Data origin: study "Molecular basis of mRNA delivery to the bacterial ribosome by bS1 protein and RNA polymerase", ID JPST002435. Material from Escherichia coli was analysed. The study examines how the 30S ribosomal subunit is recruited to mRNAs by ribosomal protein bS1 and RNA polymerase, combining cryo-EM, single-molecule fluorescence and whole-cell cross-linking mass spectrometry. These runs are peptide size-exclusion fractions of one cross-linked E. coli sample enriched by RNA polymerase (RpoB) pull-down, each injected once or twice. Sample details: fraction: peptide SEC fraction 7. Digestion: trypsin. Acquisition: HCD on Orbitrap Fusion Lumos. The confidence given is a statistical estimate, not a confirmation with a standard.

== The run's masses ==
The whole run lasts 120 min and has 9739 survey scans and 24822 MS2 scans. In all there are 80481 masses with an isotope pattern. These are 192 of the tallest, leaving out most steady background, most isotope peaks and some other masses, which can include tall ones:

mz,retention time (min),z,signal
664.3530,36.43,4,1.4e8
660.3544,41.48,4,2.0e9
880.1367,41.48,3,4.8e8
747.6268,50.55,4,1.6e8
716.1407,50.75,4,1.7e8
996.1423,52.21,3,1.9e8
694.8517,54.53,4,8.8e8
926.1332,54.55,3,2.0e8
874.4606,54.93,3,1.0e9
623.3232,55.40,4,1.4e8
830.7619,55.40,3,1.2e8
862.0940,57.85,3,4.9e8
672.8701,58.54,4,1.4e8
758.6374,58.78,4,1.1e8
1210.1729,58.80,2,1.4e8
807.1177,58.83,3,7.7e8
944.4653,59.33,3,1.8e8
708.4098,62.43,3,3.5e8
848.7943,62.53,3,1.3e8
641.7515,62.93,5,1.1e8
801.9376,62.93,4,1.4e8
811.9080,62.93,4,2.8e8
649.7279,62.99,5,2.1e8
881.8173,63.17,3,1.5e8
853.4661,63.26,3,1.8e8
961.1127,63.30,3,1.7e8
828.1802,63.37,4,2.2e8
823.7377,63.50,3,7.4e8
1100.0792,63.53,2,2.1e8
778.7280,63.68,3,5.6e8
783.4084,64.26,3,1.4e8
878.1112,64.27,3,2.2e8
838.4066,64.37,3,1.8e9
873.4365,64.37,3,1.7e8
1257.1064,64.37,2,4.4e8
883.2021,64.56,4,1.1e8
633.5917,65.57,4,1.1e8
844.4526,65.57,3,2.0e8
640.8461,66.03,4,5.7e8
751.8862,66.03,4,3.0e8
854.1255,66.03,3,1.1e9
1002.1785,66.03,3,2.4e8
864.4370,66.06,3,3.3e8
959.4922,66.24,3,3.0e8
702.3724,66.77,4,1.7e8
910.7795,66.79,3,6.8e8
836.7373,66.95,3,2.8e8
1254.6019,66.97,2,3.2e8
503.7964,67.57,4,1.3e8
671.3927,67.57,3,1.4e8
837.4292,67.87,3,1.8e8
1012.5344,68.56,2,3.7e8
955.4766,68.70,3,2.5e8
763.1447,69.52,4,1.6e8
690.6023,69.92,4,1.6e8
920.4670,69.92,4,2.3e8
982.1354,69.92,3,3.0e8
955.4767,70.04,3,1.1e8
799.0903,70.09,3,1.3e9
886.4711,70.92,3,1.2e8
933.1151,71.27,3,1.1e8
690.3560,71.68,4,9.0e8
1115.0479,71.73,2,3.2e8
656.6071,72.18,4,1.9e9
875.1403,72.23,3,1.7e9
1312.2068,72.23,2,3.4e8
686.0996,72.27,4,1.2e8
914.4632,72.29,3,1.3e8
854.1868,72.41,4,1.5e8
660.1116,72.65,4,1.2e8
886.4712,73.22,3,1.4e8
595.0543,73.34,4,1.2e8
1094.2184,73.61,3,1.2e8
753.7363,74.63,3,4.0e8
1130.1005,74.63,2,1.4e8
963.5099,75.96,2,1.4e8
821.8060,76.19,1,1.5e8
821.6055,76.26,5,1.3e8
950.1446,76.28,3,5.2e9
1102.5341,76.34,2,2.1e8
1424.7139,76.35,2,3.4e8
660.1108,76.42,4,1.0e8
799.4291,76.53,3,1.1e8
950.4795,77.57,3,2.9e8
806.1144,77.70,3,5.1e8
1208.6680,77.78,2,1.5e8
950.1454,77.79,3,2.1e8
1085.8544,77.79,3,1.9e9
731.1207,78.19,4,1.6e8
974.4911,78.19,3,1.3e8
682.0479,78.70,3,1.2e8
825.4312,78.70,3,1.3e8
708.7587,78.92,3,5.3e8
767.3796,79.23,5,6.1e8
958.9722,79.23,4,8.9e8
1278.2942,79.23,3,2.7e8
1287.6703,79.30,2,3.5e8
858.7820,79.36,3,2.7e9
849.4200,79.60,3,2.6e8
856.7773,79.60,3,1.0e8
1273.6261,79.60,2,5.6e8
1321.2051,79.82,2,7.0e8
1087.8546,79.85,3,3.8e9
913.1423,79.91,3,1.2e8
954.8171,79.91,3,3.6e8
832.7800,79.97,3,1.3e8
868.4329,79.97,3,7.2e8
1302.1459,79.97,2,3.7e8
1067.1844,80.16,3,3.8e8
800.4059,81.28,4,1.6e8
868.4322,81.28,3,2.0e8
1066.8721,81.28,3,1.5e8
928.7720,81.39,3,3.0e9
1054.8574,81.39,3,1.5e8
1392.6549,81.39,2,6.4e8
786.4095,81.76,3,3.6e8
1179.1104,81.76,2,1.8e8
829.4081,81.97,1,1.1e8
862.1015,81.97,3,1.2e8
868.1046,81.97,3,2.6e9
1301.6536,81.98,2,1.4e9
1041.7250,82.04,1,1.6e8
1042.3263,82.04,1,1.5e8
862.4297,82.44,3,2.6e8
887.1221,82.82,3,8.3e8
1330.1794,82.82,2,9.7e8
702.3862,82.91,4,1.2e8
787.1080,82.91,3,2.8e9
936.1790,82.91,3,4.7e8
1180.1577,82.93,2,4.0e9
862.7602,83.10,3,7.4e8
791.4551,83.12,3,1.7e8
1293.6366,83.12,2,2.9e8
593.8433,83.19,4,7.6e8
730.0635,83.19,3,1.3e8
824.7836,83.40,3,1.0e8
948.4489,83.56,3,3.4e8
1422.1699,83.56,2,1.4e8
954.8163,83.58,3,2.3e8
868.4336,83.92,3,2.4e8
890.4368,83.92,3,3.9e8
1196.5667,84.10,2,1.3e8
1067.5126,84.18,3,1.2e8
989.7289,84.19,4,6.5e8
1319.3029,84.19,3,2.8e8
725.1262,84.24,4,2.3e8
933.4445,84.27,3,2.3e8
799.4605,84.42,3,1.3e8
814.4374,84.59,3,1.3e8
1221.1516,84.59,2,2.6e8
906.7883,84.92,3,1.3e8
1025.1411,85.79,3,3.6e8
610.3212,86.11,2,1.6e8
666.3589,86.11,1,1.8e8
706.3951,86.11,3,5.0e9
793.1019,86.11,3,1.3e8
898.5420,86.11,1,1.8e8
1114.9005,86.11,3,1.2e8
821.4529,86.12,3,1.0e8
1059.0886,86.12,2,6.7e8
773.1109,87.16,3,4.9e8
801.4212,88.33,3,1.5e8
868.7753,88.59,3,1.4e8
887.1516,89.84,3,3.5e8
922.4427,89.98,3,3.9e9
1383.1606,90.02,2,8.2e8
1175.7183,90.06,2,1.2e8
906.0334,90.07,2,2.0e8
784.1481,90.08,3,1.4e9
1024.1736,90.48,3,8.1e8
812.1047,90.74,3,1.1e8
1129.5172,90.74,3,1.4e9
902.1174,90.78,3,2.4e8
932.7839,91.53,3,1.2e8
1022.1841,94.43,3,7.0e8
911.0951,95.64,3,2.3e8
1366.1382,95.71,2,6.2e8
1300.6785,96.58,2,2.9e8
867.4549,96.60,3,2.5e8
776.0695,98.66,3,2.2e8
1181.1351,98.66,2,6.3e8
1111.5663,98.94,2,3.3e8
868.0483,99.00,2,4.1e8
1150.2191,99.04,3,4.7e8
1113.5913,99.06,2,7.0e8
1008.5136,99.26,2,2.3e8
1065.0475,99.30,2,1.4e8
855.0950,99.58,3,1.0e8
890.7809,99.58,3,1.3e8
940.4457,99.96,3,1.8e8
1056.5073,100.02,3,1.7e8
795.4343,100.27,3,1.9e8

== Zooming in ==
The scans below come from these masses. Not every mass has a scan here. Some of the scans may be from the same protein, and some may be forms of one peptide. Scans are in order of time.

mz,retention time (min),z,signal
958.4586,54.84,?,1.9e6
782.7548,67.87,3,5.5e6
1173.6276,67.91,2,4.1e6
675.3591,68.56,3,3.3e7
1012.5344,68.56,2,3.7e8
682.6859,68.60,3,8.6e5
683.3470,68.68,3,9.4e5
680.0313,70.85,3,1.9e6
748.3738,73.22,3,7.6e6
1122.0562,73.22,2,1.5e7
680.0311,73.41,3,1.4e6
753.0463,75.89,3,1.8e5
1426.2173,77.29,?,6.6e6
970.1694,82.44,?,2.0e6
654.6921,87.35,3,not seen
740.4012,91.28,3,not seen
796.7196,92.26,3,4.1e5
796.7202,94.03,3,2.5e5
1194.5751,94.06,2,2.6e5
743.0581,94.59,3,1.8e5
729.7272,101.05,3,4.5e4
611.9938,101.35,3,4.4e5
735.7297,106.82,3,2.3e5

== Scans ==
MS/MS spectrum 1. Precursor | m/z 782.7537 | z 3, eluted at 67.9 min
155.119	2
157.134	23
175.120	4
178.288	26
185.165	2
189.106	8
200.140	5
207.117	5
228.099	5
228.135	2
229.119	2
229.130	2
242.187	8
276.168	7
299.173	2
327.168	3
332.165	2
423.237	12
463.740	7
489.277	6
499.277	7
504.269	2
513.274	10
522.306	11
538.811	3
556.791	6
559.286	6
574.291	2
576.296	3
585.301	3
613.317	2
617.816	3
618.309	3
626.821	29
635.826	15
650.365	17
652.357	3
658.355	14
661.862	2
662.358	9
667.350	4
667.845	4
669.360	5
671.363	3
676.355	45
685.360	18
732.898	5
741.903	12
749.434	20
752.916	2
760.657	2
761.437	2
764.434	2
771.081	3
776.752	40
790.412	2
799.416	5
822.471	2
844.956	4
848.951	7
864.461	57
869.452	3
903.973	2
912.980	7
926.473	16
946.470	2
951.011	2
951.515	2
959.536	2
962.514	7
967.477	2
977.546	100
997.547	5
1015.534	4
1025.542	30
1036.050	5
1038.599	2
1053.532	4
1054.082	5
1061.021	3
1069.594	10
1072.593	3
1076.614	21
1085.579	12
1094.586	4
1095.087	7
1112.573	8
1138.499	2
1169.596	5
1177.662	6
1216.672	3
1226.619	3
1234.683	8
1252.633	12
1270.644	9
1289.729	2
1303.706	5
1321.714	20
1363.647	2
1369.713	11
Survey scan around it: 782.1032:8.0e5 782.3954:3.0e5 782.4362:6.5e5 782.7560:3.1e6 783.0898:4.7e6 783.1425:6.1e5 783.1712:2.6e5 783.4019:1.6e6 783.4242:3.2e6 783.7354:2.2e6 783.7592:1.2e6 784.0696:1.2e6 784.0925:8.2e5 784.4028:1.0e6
Peak labels:
175.120: y1
200.140: VQ-CO internal
228.135: VQ internal
229.119: ID internal
276.168: y2
423.237: y3
463.740: b9++
489.277: y8++
504.269: b10-H2O++
513.274: b10++
522.306: y4
538.811: y9++
556.791: b11++
559.286: b5
576.296: b12-H2O++
585.301: b12++
626.821: b13-H2O++
635.826: b13++
650.365: y5
652.357: y12-H2O++
658.355: b6
676.355: b14-H2O++
685.360: b14++
732.898: b15-H2O++
741.903: b15++
749.434: y6
776.752: precursor-H2O+++
790.412: b16-H2O++
799.416: b16++
844.956: y16++
848.951: b17++
864.461: y7
869.452: b8
903.973: b18-H2O++
912.980: b18++
926.473: b9
959.536: y8-H2O
962.514: b19++
977.546: y8
997.547: a10
1025.542: b10
1036.050: b20++
1072.593: y20++
1076.614: y9
1112.573: b11
1169.596: b12
1177.662: y10
1216.672: y11-H2O
1234.683: y11
1252.633: b13-H2O
1270.644: b13
1303.706: y12-H2O
1321.714: y12
1369.713: b14
Candidates, best first:
- DSSLRVPNGVSGTVIDVQVFTR, probability 99%
From: DNA-directed RNA polymerase subunit beta (rpoB, P0A8V4)

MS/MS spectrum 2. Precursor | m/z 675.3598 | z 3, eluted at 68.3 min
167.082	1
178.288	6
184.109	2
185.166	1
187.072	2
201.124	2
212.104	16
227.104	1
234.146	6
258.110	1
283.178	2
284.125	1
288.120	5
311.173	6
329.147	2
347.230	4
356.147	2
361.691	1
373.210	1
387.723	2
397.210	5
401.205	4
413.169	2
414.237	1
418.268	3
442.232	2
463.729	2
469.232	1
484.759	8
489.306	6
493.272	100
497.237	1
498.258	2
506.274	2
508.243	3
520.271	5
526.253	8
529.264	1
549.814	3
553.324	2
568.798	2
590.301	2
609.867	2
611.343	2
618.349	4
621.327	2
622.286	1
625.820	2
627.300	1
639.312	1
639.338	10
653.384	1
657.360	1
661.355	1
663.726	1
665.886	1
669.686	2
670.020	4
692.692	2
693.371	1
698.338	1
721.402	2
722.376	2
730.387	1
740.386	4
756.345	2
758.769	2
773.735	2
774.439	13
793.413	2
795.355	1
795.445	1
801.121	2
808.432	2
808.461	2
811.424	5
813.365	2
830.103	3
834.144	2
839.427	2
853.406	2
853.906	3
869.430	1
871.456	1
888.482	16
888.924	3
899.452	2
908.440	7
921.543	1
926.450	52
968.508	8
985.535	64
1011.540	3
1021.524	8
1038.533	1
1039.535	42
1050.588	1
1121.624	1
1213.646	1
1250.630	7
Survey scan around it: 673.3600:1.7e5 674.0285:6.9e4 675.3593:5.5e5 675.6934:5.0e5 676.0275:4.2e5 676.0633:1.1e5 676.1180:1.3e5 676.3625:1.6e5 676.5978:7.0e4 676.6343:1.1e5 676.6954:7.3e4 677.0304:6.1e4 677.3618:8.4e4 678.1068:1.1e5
Peak labels:
184.109: PN-CO internal
187.072: AD internal
201.124: y4-NH3++
212.104: PN internal
227.104: PE internal
234.146: y2
258.110: GEA internal
284.125: GPE internal
288.120: TAD internal
311.173: PNV internal
329.147: GEAA internal
347.230: y3
356.147: PEE internal
387.723: y8++
397.210: b4
401.205: ITAD internal
413.169: GPEE internal
418.268: y4
469.232: PEEI internal
484.759: y10-NH3++
489.306: y5
493.272: y10++
497.237: PNVGE internal
498.258: a5
508.243: b5-H2O
526.253: b5
549.814: y11++
611.343: a6
618.349: y6
621.327: b6-H2O
639.338: b6
657.360: y7-H2O
669.686: precursor-NH3+++
670.020: precursor-NH3+++ iso1
693.371: y14++
722.376: b7-H2O
740.386: b7
774.439: y8
793.413: b8-H2O
811.424: b8
871.456: y9-NH3
888.482: y9
908.440: b9-H2O
926.450: b9
968.508: y10-NH3
985.535: y10
1011.540: a10
1021.524: b10-H2O
1039.535: b10
1213.646: y12
1250.630: b12
Candidates, best first:
- LGPEEITADIPNVGEAALSK, probability 99%
From: DNA-directed RNA polymerase subunit beta (rpoB, P0A8V4)

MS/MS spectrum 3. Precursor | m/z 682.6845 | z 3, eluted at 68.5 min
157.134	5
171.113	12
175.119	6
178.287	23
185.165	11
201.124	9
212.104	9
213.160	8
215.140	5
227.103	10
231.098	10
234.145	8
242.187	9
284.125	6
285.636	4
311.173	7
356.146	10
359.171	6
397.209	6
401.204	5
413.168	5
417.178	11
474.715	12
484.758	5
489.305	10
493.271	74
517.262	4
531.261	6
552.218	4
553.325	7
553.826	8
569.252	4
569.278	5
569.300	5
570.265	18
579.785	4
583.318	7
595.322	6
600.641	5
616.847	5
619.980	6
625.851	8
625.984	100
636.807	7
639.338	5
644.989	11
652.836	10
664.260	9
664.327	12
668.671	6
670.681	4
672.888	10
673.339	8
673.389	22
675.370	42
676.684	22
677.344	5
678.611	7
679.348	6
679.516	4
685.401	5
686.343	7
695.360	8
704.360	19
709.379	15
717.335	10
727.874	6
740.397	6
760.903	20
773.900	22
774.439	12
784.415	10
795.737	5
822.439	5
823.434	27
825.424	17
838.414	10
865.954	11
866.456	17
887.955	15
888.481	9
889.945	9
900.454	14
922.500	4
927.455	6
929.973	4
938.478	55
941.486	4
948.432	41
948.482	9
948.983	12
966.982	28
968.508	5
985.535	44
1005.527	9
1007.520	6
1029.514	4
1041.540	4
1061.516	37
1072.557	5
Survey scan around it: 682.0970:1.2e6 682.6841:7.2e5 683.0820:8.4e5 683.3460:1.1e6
Compared with scan 2, this peptide measures about 21.97 Da heavier. Recurring here: that scan's b4, b6, y2, y5, y8, y9, y10 and y10++. Shifted by that mass, divided by the ion's charge: scan 2's b9 to 948.432, b10 to 1061.516, y14++ to 704.360.
Peak labels:
171.113: b2
201.124: y4-NH3++
212.104: PN internal
215.140: IT internal
227.103: PE internal
234.145: y2
284.125: GPE internal
311.173: PNV internal
356.146: PEE internal
397.209: b4
413.168: GPEE internal
484.758: y10-NH3++
489.305: y5
493.271: y10++
625.984: y18+++
639.338: b6
644.989: y19+++
675.370: y7
676.684: precursor-H2O+++
695.360: y14-H2O++
704.360: y14++
760.903: y15++
774.439: y8
825.424: y16++
888.481: y9
889.945: y17++
938.478: y18++
948.432: b9
966.982: y19++
968.508: y10-NH3
985.535: y10
1061.516: b10
Candidates, best first:
- LGPEEITADIPNVGEAALSK, carrying a sodium ion in place of a proton (+21.982 Da) at an undetermined site, probability 90%
From: DNA-directed RNA polymerase subunit beta (rpoB, P0A8V4)

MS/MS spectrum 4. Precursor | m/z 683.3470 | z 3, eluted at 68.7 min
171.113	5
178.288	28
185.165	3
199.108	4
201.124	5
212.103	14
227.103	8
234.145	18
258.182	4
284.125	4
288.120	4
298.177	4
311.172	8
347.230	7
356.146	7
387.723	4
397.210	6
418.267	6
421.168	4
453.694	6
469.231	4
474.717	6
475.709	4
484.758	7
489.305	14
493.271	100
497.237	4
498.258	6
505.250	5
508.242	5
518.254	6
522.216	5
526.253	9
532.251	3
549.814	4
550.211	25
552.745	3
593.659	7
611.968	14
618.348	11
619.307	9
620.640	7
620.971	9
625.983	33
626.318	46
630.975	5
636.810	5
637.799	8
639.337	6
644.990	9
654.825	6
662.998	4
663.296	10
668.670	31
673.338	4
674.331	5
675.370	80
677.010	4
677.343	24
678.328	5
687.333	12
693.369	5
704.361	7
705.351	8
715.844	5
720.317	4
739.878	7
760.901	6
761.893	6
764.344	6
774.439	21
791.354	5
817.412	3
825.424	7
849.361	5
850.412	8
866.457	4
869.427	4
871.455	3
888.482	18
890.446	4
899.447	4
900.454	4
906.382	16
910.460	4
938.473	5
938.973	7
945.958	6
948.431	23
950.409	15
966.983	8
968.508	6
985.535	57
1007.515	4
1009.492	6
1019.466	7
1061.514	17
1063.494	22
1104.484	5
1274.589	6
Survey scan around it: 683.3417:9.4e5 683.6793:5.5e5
Compared with scan 2, this peptide measures about 23.96 Da heavier. The peaks in common include that scan's y5, y6, y8, y8++, y9, y10, y10++ and y11++. Moved by the same mass, divided by the ion's charge: scan 2's b9 to 950.409, b10 to 1063.494, b12 to 1274.589, y14++ to 705.351.
Peak labels:
171.113: b2
199.108: PE-CO internal
201.124: y4-NH3++
212.103: PN internal
227.103: PE internal
234.145: y2
284.125: GPE internal
311.172: PNV internal
347.230: y3
356.146: PEE internal
387.723: y8++
397.210: b4
418.267: y4
421.168: AD(al)IP internal
469.231: PEEI internal
484.758: y10-NH3++
489.305: y5
493.271: y10++
497.237: PNVGE internal
498.258: a5
508.242: b5-H2O
526.253: b5
549.814: y11++
618.348: y6
619.307: y12++
639.337: b6
654.825: y13++
675.370: y7
677.343: precursor-H2O+++
705.351: y14++
761.893: y15++
774.439: y8
817.412: y16-H2O++
871.455: y9-NH3
888.482: y9
950.409: b9
968.508: y10-NH3
985.535: y10
1063.494: b10
1274.589: b12
Candidates, best first:
- LGPEEITADIPNVGEAALSK plus an aluminium ion in place of three protons (+23.958 Da), site not determined, probability 90%
From: DNA-directed RNA polymerase subunit beta (rpoB, P0A8V4)

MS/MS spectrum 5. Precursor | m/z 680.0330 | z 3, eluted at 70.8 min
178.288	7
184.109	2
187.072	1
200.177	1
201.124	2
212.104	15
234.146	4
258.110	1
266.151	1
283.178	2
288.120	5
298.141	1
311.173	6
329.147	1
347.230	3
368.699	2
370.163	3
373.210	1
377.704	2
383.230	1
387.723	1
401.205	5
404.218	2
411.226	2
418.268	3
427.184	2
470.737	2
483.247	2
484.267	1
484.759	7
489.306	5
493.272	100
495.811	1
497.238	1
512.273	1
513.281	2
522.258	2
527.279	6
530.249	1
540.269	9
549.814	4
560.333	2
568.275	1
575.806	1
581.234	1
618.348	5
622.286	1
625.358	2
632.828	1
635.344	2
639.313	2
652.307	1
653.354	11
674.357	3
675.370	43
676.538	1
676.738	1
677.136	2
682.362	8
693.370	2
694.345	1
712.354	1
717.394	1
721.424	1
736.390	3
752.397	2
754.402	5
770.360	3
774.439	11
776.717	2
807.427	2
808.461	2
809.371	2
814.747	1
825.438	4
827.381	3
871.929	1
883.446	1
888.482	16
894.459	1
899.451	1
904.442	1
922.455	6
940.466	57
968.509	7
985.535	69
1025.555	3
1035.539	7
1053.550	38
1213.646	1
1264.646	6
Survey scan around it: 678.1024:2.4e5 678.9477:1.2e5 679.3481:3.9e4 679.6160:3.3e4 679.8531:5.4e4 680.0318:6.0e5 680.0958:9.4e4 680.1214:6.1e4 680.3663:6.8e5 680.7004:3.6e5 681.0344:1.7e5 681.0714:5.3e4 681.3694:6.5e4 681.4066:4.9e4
Against scan 2, the neutral mass is about 14.02 Da heavier. The peaks in common include that scan's y8, y8++, y9, y10, y10++, y11++, y12 and y14++. Shifted by that mass: scan 2's b4 to 411.226, b5 to 540.269, b6 to 653.354, b7 to 754.402, b8 to 825.438.
Peak labels:
184.109: PN-CO internal
187.072: AD internal
201.124: y4-NH3++
212.104: PN internal
234.146: y2
258.110: GEA internal
288.120: TAD internal
298.141: GPE(me) internal
311.173: PNV internal
329.147: GEAA internal
347.230: y3
370.163: PE(me)E internal
383.230: a4
387.723: y8++
401.205: ITAD internal
411.226: b4
418.268: y4
427.184: GPE(me)E internal
483.247: PE(me)EI internal
484.267: y10-H2O++
484.759: y10-NH3++
489.306: y5
493.272: y10++
497.238: PNVGE internal
512.273: a5
522.258: b5-H2O
540.269: b5
549.814: y11++
568.275: PNVGEA internal
618.348: y6
625.358: a6
635.344: b6-H2O
653.354: b6
674.357: precursor-NH3+++
675.370: y7
693.370: y14++
736.390: b7-H2O
754.402: b7
774.439: y8
807.427: b8-H2O
825.438: b8
888.482: y9
922.455: b9-H2O
940.466: b9
968.509: y10-NH3
985.535: y10
1025.555: a10
1035.539: b10-H2O
1053.550: b10
1213.646: y12
1264.646: b12
Candidates, best first:
- LGPE(me)EITADIPNVGEAALSK, probability 80%
- LGPEE(me)ITADIPNVGEAALSK, probability 5%
From: DNA-directed RNA polymerase subunit beta (rpoB, P0A8V4)

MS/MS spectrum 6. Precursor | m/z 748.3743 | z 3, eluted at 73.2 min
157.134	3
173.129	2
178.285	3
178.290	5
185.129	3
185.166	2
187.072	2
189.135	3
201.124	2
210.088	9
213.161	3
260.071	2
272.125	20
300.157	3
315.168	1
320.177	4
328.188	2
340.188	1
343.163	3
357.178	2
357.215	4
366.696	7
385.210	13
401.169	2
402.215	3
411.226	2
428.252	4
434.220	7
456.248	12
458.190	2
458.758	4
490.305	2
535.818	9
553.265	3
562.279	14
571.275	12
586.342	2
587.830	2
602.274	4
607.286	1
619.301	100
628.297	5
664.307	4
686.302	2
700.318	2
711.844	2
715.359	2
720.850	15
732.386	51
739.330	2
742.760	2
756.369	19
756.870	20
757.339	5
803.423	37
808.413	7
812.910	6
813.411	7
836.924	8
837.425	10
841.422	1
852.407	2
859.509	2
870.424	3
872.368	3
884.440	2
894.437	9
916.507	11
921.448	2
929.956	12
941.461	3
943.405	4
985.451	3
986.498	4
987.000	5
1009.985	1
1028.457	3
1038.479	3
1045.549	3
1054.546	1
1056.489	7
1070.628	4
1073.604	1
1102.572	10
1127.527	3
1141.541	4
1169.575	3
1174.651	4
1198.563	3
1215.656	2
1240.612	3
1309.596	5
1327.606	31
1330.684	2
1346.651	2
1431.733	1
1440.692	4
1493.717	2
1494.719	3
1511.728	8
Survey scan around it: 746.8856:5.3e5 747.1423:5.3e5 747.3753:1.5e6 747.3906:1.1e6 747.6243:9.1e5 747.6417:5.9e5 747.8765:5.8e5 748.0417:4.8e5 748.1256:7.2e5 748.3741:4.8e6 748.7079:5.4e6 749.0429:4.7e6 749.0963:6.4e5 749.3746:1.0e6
Peak labels:
157.134: LA-CO internal
185.129: LA internal
185.166: VL-CO internal
187.072: AD internal
189.135: y1
213.161: VL internal
272.125: b3
300.157: LAD internal
320.177: y2
328.188: DVL internal
343.163: GPST internal
357.178: LADG internal
357.215: a4
366.696: y6++
385.210: b4
401.169: PSTD internal
402.215: y7++
428.252: a5
434.220: y3
456.248: b5
458.758: y8++
553.265: b6-H2O
562.279: y4
571.275: b6
602.274: y5-NH3
619.301: y5
628.297: b7
715.359: y6-NH3
732.386: y6
803.423: y7
808.413: y15++
836.924: y16++
837.425: y16++ iso1
894.437: y17++
916.507: y8
921.448: y18-NH3++
929.956: y18++
986.498: y19++
987.000: y19++ iso1
1028.457: b11
1045.549: y9
1102.572: y10
1141.541: b12
1198.563: b13
1215.656: y11
1309.596: b14-H2O
1327.606: b14
1330.684: y12
1431.733: y13
1440.692: b15
1493.717: b16-H2O
1494.719: b16-H2O iso1
1511.728: b16
Candidates, best first:
- GDVLADGPSTDLGELALGQNMR(me), probability 90%
From: DNA-directed RNA polymerase subunit beta (rpoB, P0A8V4)

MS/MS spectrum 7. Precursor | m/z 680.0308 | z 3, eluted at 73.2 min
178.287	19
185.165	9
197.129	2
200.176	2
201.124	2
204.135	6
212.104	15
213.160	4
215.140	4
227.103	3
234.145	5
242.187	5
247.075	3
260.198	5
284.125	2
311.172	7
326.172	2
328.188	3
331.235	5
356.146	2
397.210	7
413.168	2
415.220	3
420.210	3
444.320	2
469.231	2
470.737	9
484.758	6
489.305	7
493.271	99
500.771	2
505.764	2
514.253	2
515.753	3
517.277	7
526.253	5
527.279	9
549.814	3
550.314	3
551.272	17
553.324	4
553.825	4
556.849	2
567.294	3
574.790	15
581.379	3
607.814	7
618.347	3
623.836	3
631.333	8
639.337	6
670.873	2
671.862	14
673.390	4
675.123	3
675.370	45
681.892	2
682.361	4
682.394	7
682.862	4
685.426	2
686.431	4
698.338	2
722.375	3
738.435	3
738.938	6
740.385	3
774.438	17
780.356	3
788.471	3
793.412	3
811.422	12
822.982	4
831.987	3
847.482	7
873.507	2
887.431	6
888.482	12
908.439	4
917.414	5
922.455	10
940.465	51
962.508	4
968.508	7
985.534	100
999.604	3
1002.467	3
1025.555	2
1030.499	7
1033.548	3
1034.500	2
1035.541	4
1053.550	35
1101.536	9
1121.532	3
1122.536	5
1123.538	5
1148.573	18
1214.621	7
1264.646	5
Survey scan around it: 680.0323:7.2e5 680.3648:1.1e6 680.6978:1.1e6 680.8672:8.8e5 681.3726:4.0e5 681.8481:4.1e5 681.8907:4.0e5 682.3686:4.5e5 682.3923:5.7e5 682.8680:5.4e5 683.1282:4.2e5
Peak labels: none
Candidates, best first: no peptide assigned

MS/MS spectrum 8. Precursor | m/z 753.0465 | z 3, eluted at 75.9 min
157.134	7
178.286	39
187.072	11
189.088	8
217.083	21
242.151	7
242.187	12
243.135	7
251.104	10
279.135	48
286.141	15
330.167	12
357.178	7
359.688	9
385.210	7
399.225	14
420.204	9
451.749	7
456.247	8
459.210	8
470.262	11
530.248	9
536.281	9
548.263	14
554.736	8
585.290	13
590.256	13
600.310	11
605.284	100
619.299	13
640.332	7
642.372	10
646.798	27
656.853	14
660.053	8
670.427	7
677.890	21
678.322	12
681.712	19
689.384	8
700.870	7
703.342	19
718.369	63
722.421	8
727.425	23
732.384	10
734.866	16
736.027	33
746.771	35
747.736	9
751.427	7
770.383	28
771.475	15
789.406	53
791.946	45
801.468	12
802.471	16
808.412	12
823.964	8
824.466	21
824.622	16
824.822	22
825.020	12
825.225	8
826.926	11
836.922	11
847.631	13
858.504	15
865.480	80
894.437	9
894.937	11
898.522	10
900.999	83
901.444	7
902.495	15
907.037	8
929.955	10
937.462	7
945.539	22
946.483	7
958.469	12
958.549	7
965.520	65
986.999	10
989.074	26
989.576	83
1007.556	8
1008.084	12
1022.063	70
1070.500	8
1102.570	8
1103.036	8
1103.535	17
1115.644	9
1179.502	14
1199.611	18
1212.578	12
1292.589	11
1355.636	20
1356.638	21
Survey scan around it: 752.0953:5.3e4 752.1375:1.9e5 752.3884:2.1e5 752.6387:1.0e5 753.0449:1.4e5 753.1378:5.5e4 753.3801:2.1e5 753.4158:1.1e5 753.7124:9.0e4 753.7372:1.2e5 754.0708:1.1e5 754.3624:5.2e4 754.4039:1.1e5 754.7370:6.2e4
Peak labels: none
Candidates, best first: unknown

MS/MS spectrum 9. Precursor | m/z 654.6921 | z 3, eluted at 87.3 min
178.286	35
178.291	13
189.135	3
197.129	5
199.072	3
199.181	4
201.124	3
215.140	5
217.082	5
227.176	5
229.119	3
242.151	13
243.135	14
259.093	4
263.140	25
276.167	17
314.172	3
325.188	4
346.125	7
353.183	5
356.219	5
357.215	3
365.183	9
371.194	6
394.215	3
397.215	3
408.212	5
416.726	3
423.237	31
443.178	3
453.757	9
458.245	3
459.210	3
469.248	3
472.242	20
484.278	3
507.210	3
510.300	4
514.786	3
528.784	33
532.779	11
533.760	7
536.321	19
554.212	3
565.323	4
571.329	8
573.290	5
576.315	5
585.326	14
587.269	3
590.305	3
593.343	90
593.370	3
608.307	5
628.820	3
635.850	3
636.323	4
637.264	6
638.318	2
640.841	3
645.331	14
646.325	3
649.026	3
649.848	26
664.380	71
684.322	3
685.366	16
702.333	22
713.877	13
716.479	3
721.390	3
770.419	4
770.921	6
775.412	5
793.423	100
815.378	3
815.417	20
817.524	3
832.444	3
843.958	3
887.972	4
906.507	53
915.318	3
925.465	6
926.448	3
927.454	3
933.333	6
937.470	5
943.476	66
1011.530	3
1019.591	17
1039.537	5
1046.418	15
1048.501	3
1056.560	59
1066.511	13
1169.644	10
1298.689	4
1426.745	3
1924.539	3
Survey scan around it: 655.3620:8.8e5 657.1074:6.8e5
Peak labels:
189.135: y1
199.072: SE-H2O internal
199.181: IL-CO internal
201.124: LS internal
215.140: EL-CO internal
217.082: SE internal
227.176: IL internal
229.119: DL internal
242.151: LQ internal
243.135: EL internal
259.093: EE internal
276.167: y2
314.172: LEA internal
346.125: SEE internal
353.183: ELQ-H2O internal
356.219: ILE internal
357.215: b3
371.194: ELQ internal
397.215: y7++
408.212: b7++
423.237: y3
453.757: y8++
459.210: LSEE internal
472.242: b8++
484.278: ELQI internal
510.300: y9++
528.784: b9++
536.321: y4
565.323: y10-H2O++
573.290: b5
576.315: y5-NH3
585.326: b10++
593.343: y5
640.841: b11-H2O++
649.848: b11++
664.380: y6
684.322: b6-H2O
685.366: b12++
702.333: b6
713.877: b13++
770.419: b14++
770.921: b14++ iso1
775.412: y7-H2O
793.423: y7
815.417: b7
843.958: b15++
906.507: y8
925.465: b8-H2O
926.448: b8-NH3
943.476: b8
1019.591: y9
1039.537: b9-NH3
1056.560: b9
1169.644: b10
1298.689: b11
1426.745: b13
Candidates, best first:
- KDLSEELQILEAGLFSR(me), probability 90%
From: DNA-directed RNA polymerase subunit beta (rpoB, P0A8V4)

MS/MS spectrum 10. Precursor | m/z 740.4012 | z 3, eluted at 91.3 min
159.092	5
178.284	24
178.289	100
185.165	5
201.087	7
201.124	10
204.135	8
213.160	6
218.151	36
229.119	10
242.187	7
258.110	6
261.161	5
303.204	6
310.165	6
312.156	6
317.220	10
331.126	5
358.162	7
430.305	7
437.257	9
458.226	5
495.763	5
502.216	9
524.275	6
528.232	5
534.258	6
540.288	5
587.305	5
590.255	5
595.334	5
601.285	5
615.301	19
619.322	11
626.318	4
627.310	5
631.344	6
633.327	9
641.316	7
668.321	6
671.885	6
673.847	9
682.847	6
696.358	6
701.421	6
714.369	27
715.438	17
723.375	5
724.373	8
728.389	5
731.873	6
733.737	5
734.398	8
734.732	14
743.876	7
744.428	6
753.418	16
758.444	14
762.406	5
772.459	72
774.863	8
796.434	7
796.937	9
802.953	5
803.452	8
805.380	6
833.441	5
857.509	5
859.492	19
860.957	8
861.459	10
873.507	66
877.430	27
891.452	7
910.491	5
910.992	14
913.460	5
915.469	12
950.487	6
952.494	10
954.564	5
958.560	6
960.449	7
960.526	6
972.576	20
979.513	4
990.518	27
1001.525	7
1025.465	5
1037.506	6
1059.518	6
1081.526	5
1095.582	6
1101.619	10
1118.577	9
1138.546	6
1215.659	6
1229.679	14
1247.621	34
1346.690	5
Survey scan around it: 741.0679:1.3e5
Peak labels: none
Candidates, best first: unknown

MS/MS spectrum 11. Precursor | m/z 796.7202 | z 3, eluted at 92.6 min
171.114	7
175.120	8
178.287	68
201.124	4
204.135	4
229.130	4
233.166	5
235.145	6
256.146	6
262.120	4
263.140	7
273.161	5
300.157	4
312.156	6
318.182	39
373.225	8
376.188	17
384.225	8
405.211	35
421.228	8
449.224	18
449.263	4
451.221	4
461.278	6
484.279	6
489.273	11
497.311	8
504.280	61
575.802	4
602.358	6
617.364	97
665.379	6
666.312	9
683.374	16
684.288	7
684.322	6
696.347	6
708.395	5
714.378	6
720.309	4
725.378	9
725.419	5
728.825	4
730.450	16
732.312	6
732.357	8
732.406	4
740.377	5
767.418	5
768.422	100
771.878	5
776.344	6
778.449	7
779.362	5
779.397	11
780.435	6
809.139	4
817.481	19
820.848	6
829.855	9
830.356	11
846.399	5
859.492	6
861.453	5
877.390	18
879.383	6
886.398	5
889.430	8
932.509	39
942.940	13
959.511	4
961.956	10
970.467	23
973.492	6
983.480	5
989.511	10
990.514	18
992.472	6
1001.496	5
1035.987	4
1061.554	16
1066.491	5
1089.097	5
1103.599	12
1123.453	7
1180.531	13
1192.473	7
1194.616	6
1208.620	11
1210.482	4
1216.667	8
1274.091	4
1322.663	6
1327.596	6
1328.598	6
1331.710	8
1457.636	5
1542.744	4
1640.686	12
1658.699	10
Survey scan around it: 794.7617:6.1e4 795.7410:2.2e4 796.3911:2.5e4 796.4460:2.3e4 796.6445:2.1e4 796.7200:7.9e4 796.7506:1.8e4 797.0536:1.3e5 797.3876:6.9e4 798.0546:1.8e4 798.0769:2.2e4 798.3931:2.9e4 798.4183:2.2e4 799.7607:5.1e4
Peak labels:
171.114: b2
175.120: y1
201.124: SI internal
262.120: NF internal
318.182: b3
405.211: y3
421.228: a4
449.224: b4
504.280: y4
617.364: y5
730.450: y6
732.312: PWNGYN internal
732.357: b6
771.878: y13++
817.481: y7
846.399: b7
886.398: b8-NH3
932.509: y8
961.956: y16-NH3++
970.467: y16++
1035.987: y17++
1061.554: y9
1066.491: b9
1180.531: b10
1208.620: y10
1322.663: y11
1327.596: b11
1328.598: b11 iso1
1542.744: y13
1640.686: b14-H2O
1658.699: b14
Candidates, best first:
- VAFMPWNGYNFEDSILVSE(me)R, probability 50%
From: DNA-directed RNA polymerase subunit beta (rpoB, P0A8V4), if the peptide is right

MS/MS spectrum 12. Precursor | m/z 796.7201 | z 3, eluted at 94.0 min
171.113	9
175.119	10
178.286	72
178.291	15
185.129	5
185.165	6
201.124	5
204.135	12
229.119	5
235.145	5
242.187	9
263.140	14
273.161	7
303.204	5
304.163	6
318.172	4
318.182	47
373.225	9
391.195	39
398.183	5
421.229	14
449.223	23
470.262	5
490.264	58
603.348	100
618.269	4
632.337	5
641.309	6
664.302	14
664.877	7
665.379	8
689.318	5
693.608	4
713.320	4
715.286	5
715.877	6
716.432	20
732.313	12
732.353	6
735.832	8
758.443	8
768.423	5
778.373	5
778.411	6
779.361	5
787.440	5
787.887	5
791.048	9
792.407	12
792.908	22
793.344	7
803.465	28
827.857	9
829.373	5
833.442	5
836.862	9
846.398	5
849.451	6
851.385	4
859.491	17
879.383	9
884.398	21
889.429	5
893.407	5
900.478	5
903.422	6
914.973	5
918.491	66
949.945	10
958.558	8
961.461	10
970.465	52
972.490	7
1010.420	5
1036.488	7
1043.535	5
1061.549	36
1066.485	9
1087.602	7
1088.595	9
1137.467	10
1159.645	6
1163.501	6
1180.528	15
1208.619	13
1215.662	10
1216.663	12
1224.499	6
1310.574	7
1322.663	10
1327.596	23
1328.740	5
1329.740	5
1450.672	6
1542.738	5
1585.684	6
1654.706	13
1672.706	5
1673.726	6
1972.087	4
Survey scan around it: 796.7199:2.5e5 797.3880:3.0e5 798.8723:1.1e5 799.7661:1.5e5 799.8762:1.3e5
Peak labels:
171.113: b2
175.119: y1
201.124: SI internal
304.163: y2
318.182: b3
391.195: y3
398.183: PWN internal
421.229: a4
449.223: b4
490.264: y4
603.348: y5
618.269: PWNGY internal
716.432: y6
732.313: PWNGYN internal
732.353: b6
791.048: precursor-NH3+++
803.465: y7
829.373: b7-NH3
846.398: b7
900.478: y8-H2O
903.422: b8
918.491: y8
961.461: y16-H2O++
970.465: y16++
1043.535: y9-H2O
1061.549: y9
1066.485: b9
1163.501: b10-NH3
1180.528: b10
1208.619: y10
1310.574: b11-NH3
1322.663: y11
1327.596: b11
1542.738: y13
1585.684: b13
1654.706: b14-H2O
1672.706: b14
Candidates, best first:
- VAFMPWNGYNFE(me)DSILVSER, probability 90%
From: DNA-directed RNA polymerase subunit beta (rpoB, P0A8V4)

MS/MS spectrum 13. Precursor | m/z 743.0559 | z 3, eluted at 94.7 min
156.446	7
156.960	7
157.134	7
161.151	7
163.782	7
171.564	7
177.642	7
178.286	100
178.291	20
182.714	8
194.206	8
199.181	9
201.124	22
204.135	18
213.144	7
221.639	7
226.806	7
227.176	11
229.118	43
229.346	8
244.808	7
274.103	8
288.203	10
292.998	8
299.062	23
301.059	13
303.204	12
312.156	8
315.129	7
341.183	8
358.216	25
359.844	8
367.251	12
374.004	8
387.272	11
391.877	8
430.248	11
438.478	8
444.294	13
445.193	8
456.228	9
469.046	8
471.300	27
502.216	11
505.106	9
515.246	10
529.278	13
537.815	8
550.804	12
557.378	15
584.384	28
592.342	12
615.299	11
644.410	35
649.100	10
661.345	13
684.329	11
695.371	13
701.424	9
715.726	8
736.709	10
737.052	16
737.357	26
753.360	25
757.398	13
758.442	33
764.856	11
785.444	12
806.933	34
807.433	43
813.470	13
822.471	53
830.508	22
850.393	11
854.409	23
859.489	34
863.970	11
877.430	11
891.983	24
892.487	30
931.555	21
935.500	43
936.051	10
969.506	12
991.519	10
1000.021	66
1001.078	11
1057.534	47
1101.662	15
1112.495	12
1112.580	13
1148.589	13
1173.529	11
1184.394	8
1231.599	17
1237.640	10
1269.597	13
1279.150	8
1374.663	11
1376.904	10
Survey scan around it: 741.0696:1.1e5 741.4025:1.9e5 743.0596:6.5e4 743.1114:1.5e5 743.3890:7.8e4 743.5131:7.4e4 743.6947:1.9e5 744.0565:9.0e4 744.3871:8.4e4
Peak labels:
201.124: a2
204.135: y2
229.118: b2
274.103: ESG internal
303.204: y3
430.248: y9++
445.193: b4
502.216: b5
615.299: b6
701.424: y7
737.052: precursor-H2O+++
757.398: y15++
758.442: y8
806.933: y16++
807.433: y16++ iso1
859.489: y9
877.430: b8
891.983: y18++
892.487: y18++ iso1
935.500: y19++
1000.021: y20++
1057.534: y21++
1237.640: y13
1269.597: b12
Candidates, best first:
- LDESGIVYIGAEVTGGDILVGK and a sodium ion in place of a proton (+21.982 Da), position not fixed by the fragments, probability 90%
From: DNA-directed RNA polymerase subunit beta (rpoB, P0A8V4)

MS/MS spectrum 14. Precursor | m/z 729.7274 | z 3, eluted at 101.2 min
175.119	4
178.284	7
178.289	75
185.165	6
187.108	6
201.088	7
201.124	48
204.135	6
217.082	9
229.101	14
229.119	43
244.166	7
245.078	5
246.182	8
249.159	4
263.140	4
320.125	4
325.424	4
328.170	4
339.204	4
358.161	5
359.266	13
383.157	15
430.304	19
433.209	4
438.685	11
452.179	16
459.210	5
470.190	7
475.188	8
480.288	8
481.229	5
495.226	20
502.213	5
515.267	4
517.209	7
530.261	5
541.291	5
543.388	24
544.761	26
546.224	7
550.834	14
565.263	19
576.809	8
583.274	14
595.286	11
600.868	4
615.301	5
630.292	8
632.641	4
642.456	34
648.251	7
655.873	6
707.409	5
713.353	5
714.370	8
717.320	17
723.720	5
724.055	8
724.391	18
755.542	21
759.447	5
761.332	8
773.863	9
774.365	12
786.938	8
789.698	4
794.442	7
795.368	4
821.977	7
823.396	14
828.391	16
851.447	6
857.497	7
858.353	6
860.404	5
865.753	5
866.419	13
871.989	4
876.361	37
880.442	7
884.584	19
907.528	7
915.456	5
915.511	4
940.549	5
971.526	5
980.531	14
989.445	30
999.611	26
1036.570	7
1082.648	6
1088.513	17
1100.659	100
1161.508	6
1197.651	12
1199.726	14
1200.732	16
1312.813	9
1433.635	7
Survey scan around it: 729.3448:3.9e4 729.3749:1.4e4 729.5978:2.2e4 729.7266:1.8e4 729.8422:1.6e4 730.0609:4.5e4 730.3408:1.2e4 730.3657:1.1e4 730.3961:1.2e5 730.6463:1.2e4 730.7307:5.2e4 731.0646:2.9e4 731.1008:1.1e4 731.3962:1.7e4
Peak labels:
187.108: y2-NH3
201.124: a2
204.135: y2
229.119: b2
358.161: b3
502.213: b5
615.301: b6
655.873: y14++
714.370: b7
723.720: precursor-H2O+++
724.055: precursor-NH3+++
724.391: precursor-NH3+++ iso1
786.938: y16++
871.989: y18++
915.511: y19++
940.549: y10
1197.651: y13
Candidates, best first:
- LDESGIVYIGAEVT(-h2o)GGDILVGK, probability 20%
- LDESGIVYIGAEVTGGD(-h2o)ILVGK, probability 15%
From: DNA-directed RNA polymerase subunit beta (rpoB, P0A8V4), if the peptide is right

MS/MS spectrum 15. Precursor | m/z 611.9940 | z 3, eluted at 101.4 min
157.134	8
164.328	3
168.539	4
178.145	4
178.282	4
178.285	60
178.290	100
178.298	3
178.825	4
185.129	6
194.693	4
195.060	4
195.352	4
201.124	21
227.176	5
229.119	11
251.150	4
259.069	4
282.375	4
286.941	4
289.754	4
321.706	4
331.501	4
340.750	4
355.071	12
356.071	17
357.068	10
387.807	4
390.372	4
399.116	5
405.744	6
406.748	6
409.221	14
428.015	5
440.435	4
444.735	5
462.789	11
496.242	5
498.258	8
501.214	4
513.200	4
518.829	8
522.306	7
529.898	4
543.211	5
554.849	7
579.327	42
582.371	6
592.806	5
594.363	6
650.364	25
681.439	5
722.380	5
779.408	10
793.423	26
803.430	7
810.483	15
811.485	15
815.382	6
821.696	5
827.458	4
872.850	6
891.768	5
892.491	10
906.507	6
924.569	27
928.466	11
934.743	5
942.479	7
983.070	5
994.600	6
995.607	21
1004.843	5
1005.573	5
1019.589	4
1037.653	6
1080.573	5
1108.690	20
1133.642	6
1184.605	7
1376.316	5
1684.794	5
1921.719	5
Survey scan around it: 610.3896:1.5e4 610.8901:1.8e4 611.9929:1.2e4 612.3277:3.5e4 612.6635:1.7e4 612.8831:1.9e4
Compared with scan 9, the neutral mass is about 128.09 Da lighter. Shared peaks include scan 9's y7, y8 and y9. Moved by the same mass: scan 9's b3 to 229.119 (b2 here), b8 to 815.382 (b7 here), b9 to 928.466 (b8 here).
Peak labels:
201.124: a2
229.119: b2
409.221: y3
522.306: y4
579.327: y5
650.364: y6
793.423: y7
803.430: y14++
815.382: b7
906.507: y8
928.466: b8
1019.589: y9
1184.605: b10
Candidates, best first:
- DLSEELQILE(me)AGLFSR, probability 80%
From: DNA-directed RNA polymerase subunit beta (rpoB, P0A8V4), if the peptide is right

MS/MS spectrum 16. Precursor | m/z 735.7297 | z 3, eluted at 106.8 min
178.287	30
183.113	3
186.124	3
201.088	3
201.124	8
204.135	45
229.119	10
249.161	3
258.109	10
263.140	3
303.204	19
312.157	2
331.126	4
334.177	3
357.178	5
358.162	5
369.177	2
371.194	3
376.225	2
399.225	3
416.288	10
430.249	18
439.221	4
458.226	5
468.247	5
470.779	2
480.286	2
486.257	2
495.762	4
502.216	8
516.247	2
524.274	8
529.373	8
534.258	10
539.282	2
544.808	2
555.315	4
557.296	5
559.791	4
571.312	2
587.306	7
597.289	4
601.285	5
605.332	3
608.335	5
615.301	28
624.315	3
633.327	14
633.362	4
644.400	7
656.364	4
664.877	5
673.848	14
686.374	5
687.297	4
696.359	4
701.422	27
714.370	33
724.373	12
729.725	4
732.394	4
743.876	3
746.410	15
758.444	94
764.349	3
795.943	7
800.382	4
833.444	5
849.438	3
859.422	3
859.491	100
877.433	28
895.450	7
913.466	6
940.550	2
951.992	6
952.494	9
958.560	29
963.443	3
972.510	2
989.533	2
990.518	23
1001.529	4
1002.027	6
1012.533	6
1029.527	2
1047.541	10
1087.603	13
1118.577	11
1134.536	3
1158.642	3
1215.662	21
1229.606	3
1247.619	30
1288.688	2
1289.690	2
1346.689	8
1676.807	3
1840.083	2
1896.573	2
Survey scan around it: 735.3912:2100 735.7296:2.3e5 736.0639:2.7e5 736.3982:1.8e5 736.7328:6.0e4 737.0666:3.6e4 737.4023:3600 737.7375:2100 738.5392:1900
Compared with scan 13, the neutral mass is about 21.98 Da lighter. Recurring here: scan 13's b6, b8, y2, y3, y7, y8, y9 and y9++. Moved by the same mass, divided by the ion's charge: that scan's b12 to 1247.619, y13 to 1215.662, y15++ to 746.410, y16++ to 795.943.
Peak labels:
186.124: y2-H2O
201.088: AE internal
201.124: a2
204.135: y2
229.119: b2
258.109: GAE internal
263.140: VY internal
303.204: y3
331.126: TGGD internal
334.177: YIG internal
357.178: GAEV internal
358.162: b3
371.194: IGAE internal
376.225: IVY internal
399.225: GDIL internal
416.288: y4
430.249: y9++
470.779: y10-H2O++
502.216: b5
529.373: y5
571.312: y12-NH3++
587.306: a6
597.289: b6-H2O
608.335: y13++
615.301: b6
644.400: y6
656.364: y14-NH3++
664.877: y14++
686.374: a7
696.359: b7-H2O
701.422: y7
714.370: b7
729.725: precursor-H2O+++
746.410: y15++
758.444: y8
795.943: y16++
849.438: a8
859.422: b8-H2O
859.491: y9
877.433: b8
940.550: y10-H2O
958.560: y10
972.510: b9-H2O
990.518: b9
1029.527: b10-H2O
1047.541: b10
1087.603: y11
1118.577: b11
1158.642: y12
1215.662: y13
1229.606: b12-H2O
1247.619: b12
1346.689: b13
1676.807: b17
Candidates, best first:
- LDESGIVYIGAEVTGGDILVGK, probability 99%
From: DNA-directed RNA polymerase subunit beta (rpoB, P0A8V4)

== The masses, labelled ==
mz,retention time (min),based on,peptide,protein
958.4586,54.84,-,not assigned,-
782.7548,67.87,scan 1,DSSLRVPNGVSGTVIDVQVFTR,rpoB
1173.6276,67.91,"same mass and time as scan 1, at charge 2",DSSLRVPNGVSGTVIDVQVFTR,rpoB
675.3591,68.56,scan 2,LGPEEITADIPNVGEAALSK,rpoB
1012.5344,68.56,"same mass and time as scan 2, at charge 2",LGPEEITADIPNVGEAALSK,rpoB
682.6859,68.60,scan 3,LGPEEITADIPNVGEAALSK + a sodium ion in place of a proton (+21.982 Da) (site open),rpoB
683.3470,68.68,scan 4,LGPEEITADIPNVGEAALSK with an aluminium ion in place of three protons (+23.958 Da); the site is not settled,rpoB
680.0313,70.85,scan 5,LGPE(me)EITADIPNVGEAALSK (site uncertain),rpoB
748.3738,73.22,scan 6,GDVLADGPSTDLGELALGQNMR(me),rpoB
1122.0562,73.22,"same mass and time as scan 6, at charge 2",GDVLADGPSTDLGELALGQNMR(me),rpoB
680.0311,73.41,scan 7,not assigned,-
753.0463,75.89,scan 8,not assigned,-
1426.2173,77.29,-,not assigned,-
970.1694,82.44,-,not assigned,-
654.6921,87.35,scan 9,KDLSEELQILEAGLFSR(me),rpoB
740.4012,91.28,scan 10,not assigned,-
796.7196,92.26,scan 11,VAFMPWNGYNFEDSILVSE(me)R (only a guess),"rpoB, if the peptide is right"
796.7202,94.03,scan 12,VAFMPWNGYNFE(me)DSILVSER,rpoB
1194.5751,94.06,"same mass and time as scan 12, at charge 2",VAFMPWNGYNFE(me)DSILVSER,rpoB
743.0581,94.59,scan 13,LDESGIVYIGAEVTGGDILVGK with a sodium ion in place of a proton (+21.982 Da); the site is not settled,rpoB
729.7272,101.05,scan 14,LDESGIVYIGAEVT(-h2o)GGDILVGK (only a guess),"rpoB, if the peptide is right"
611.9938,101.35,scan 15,DLSEELQILE(me)AGLFSR (uncertain),"rpoB, if the peptide is right"
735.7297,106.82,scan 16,LDESGIVYIGAEVTGGDILVGK,rpoB

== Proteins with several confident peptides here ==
- Scans 1, 2, 3, 4, 5, 6, 9, 12, 13 and 16: 6 peptides of DNA-directed RNA polymerase subunit beta (rpoB, P0A8V4). These scans cover residues 780-821, 845-886, 915-936 and 958-974 of its 1342 residues. Scans 11, 14 and 15 may belong here too.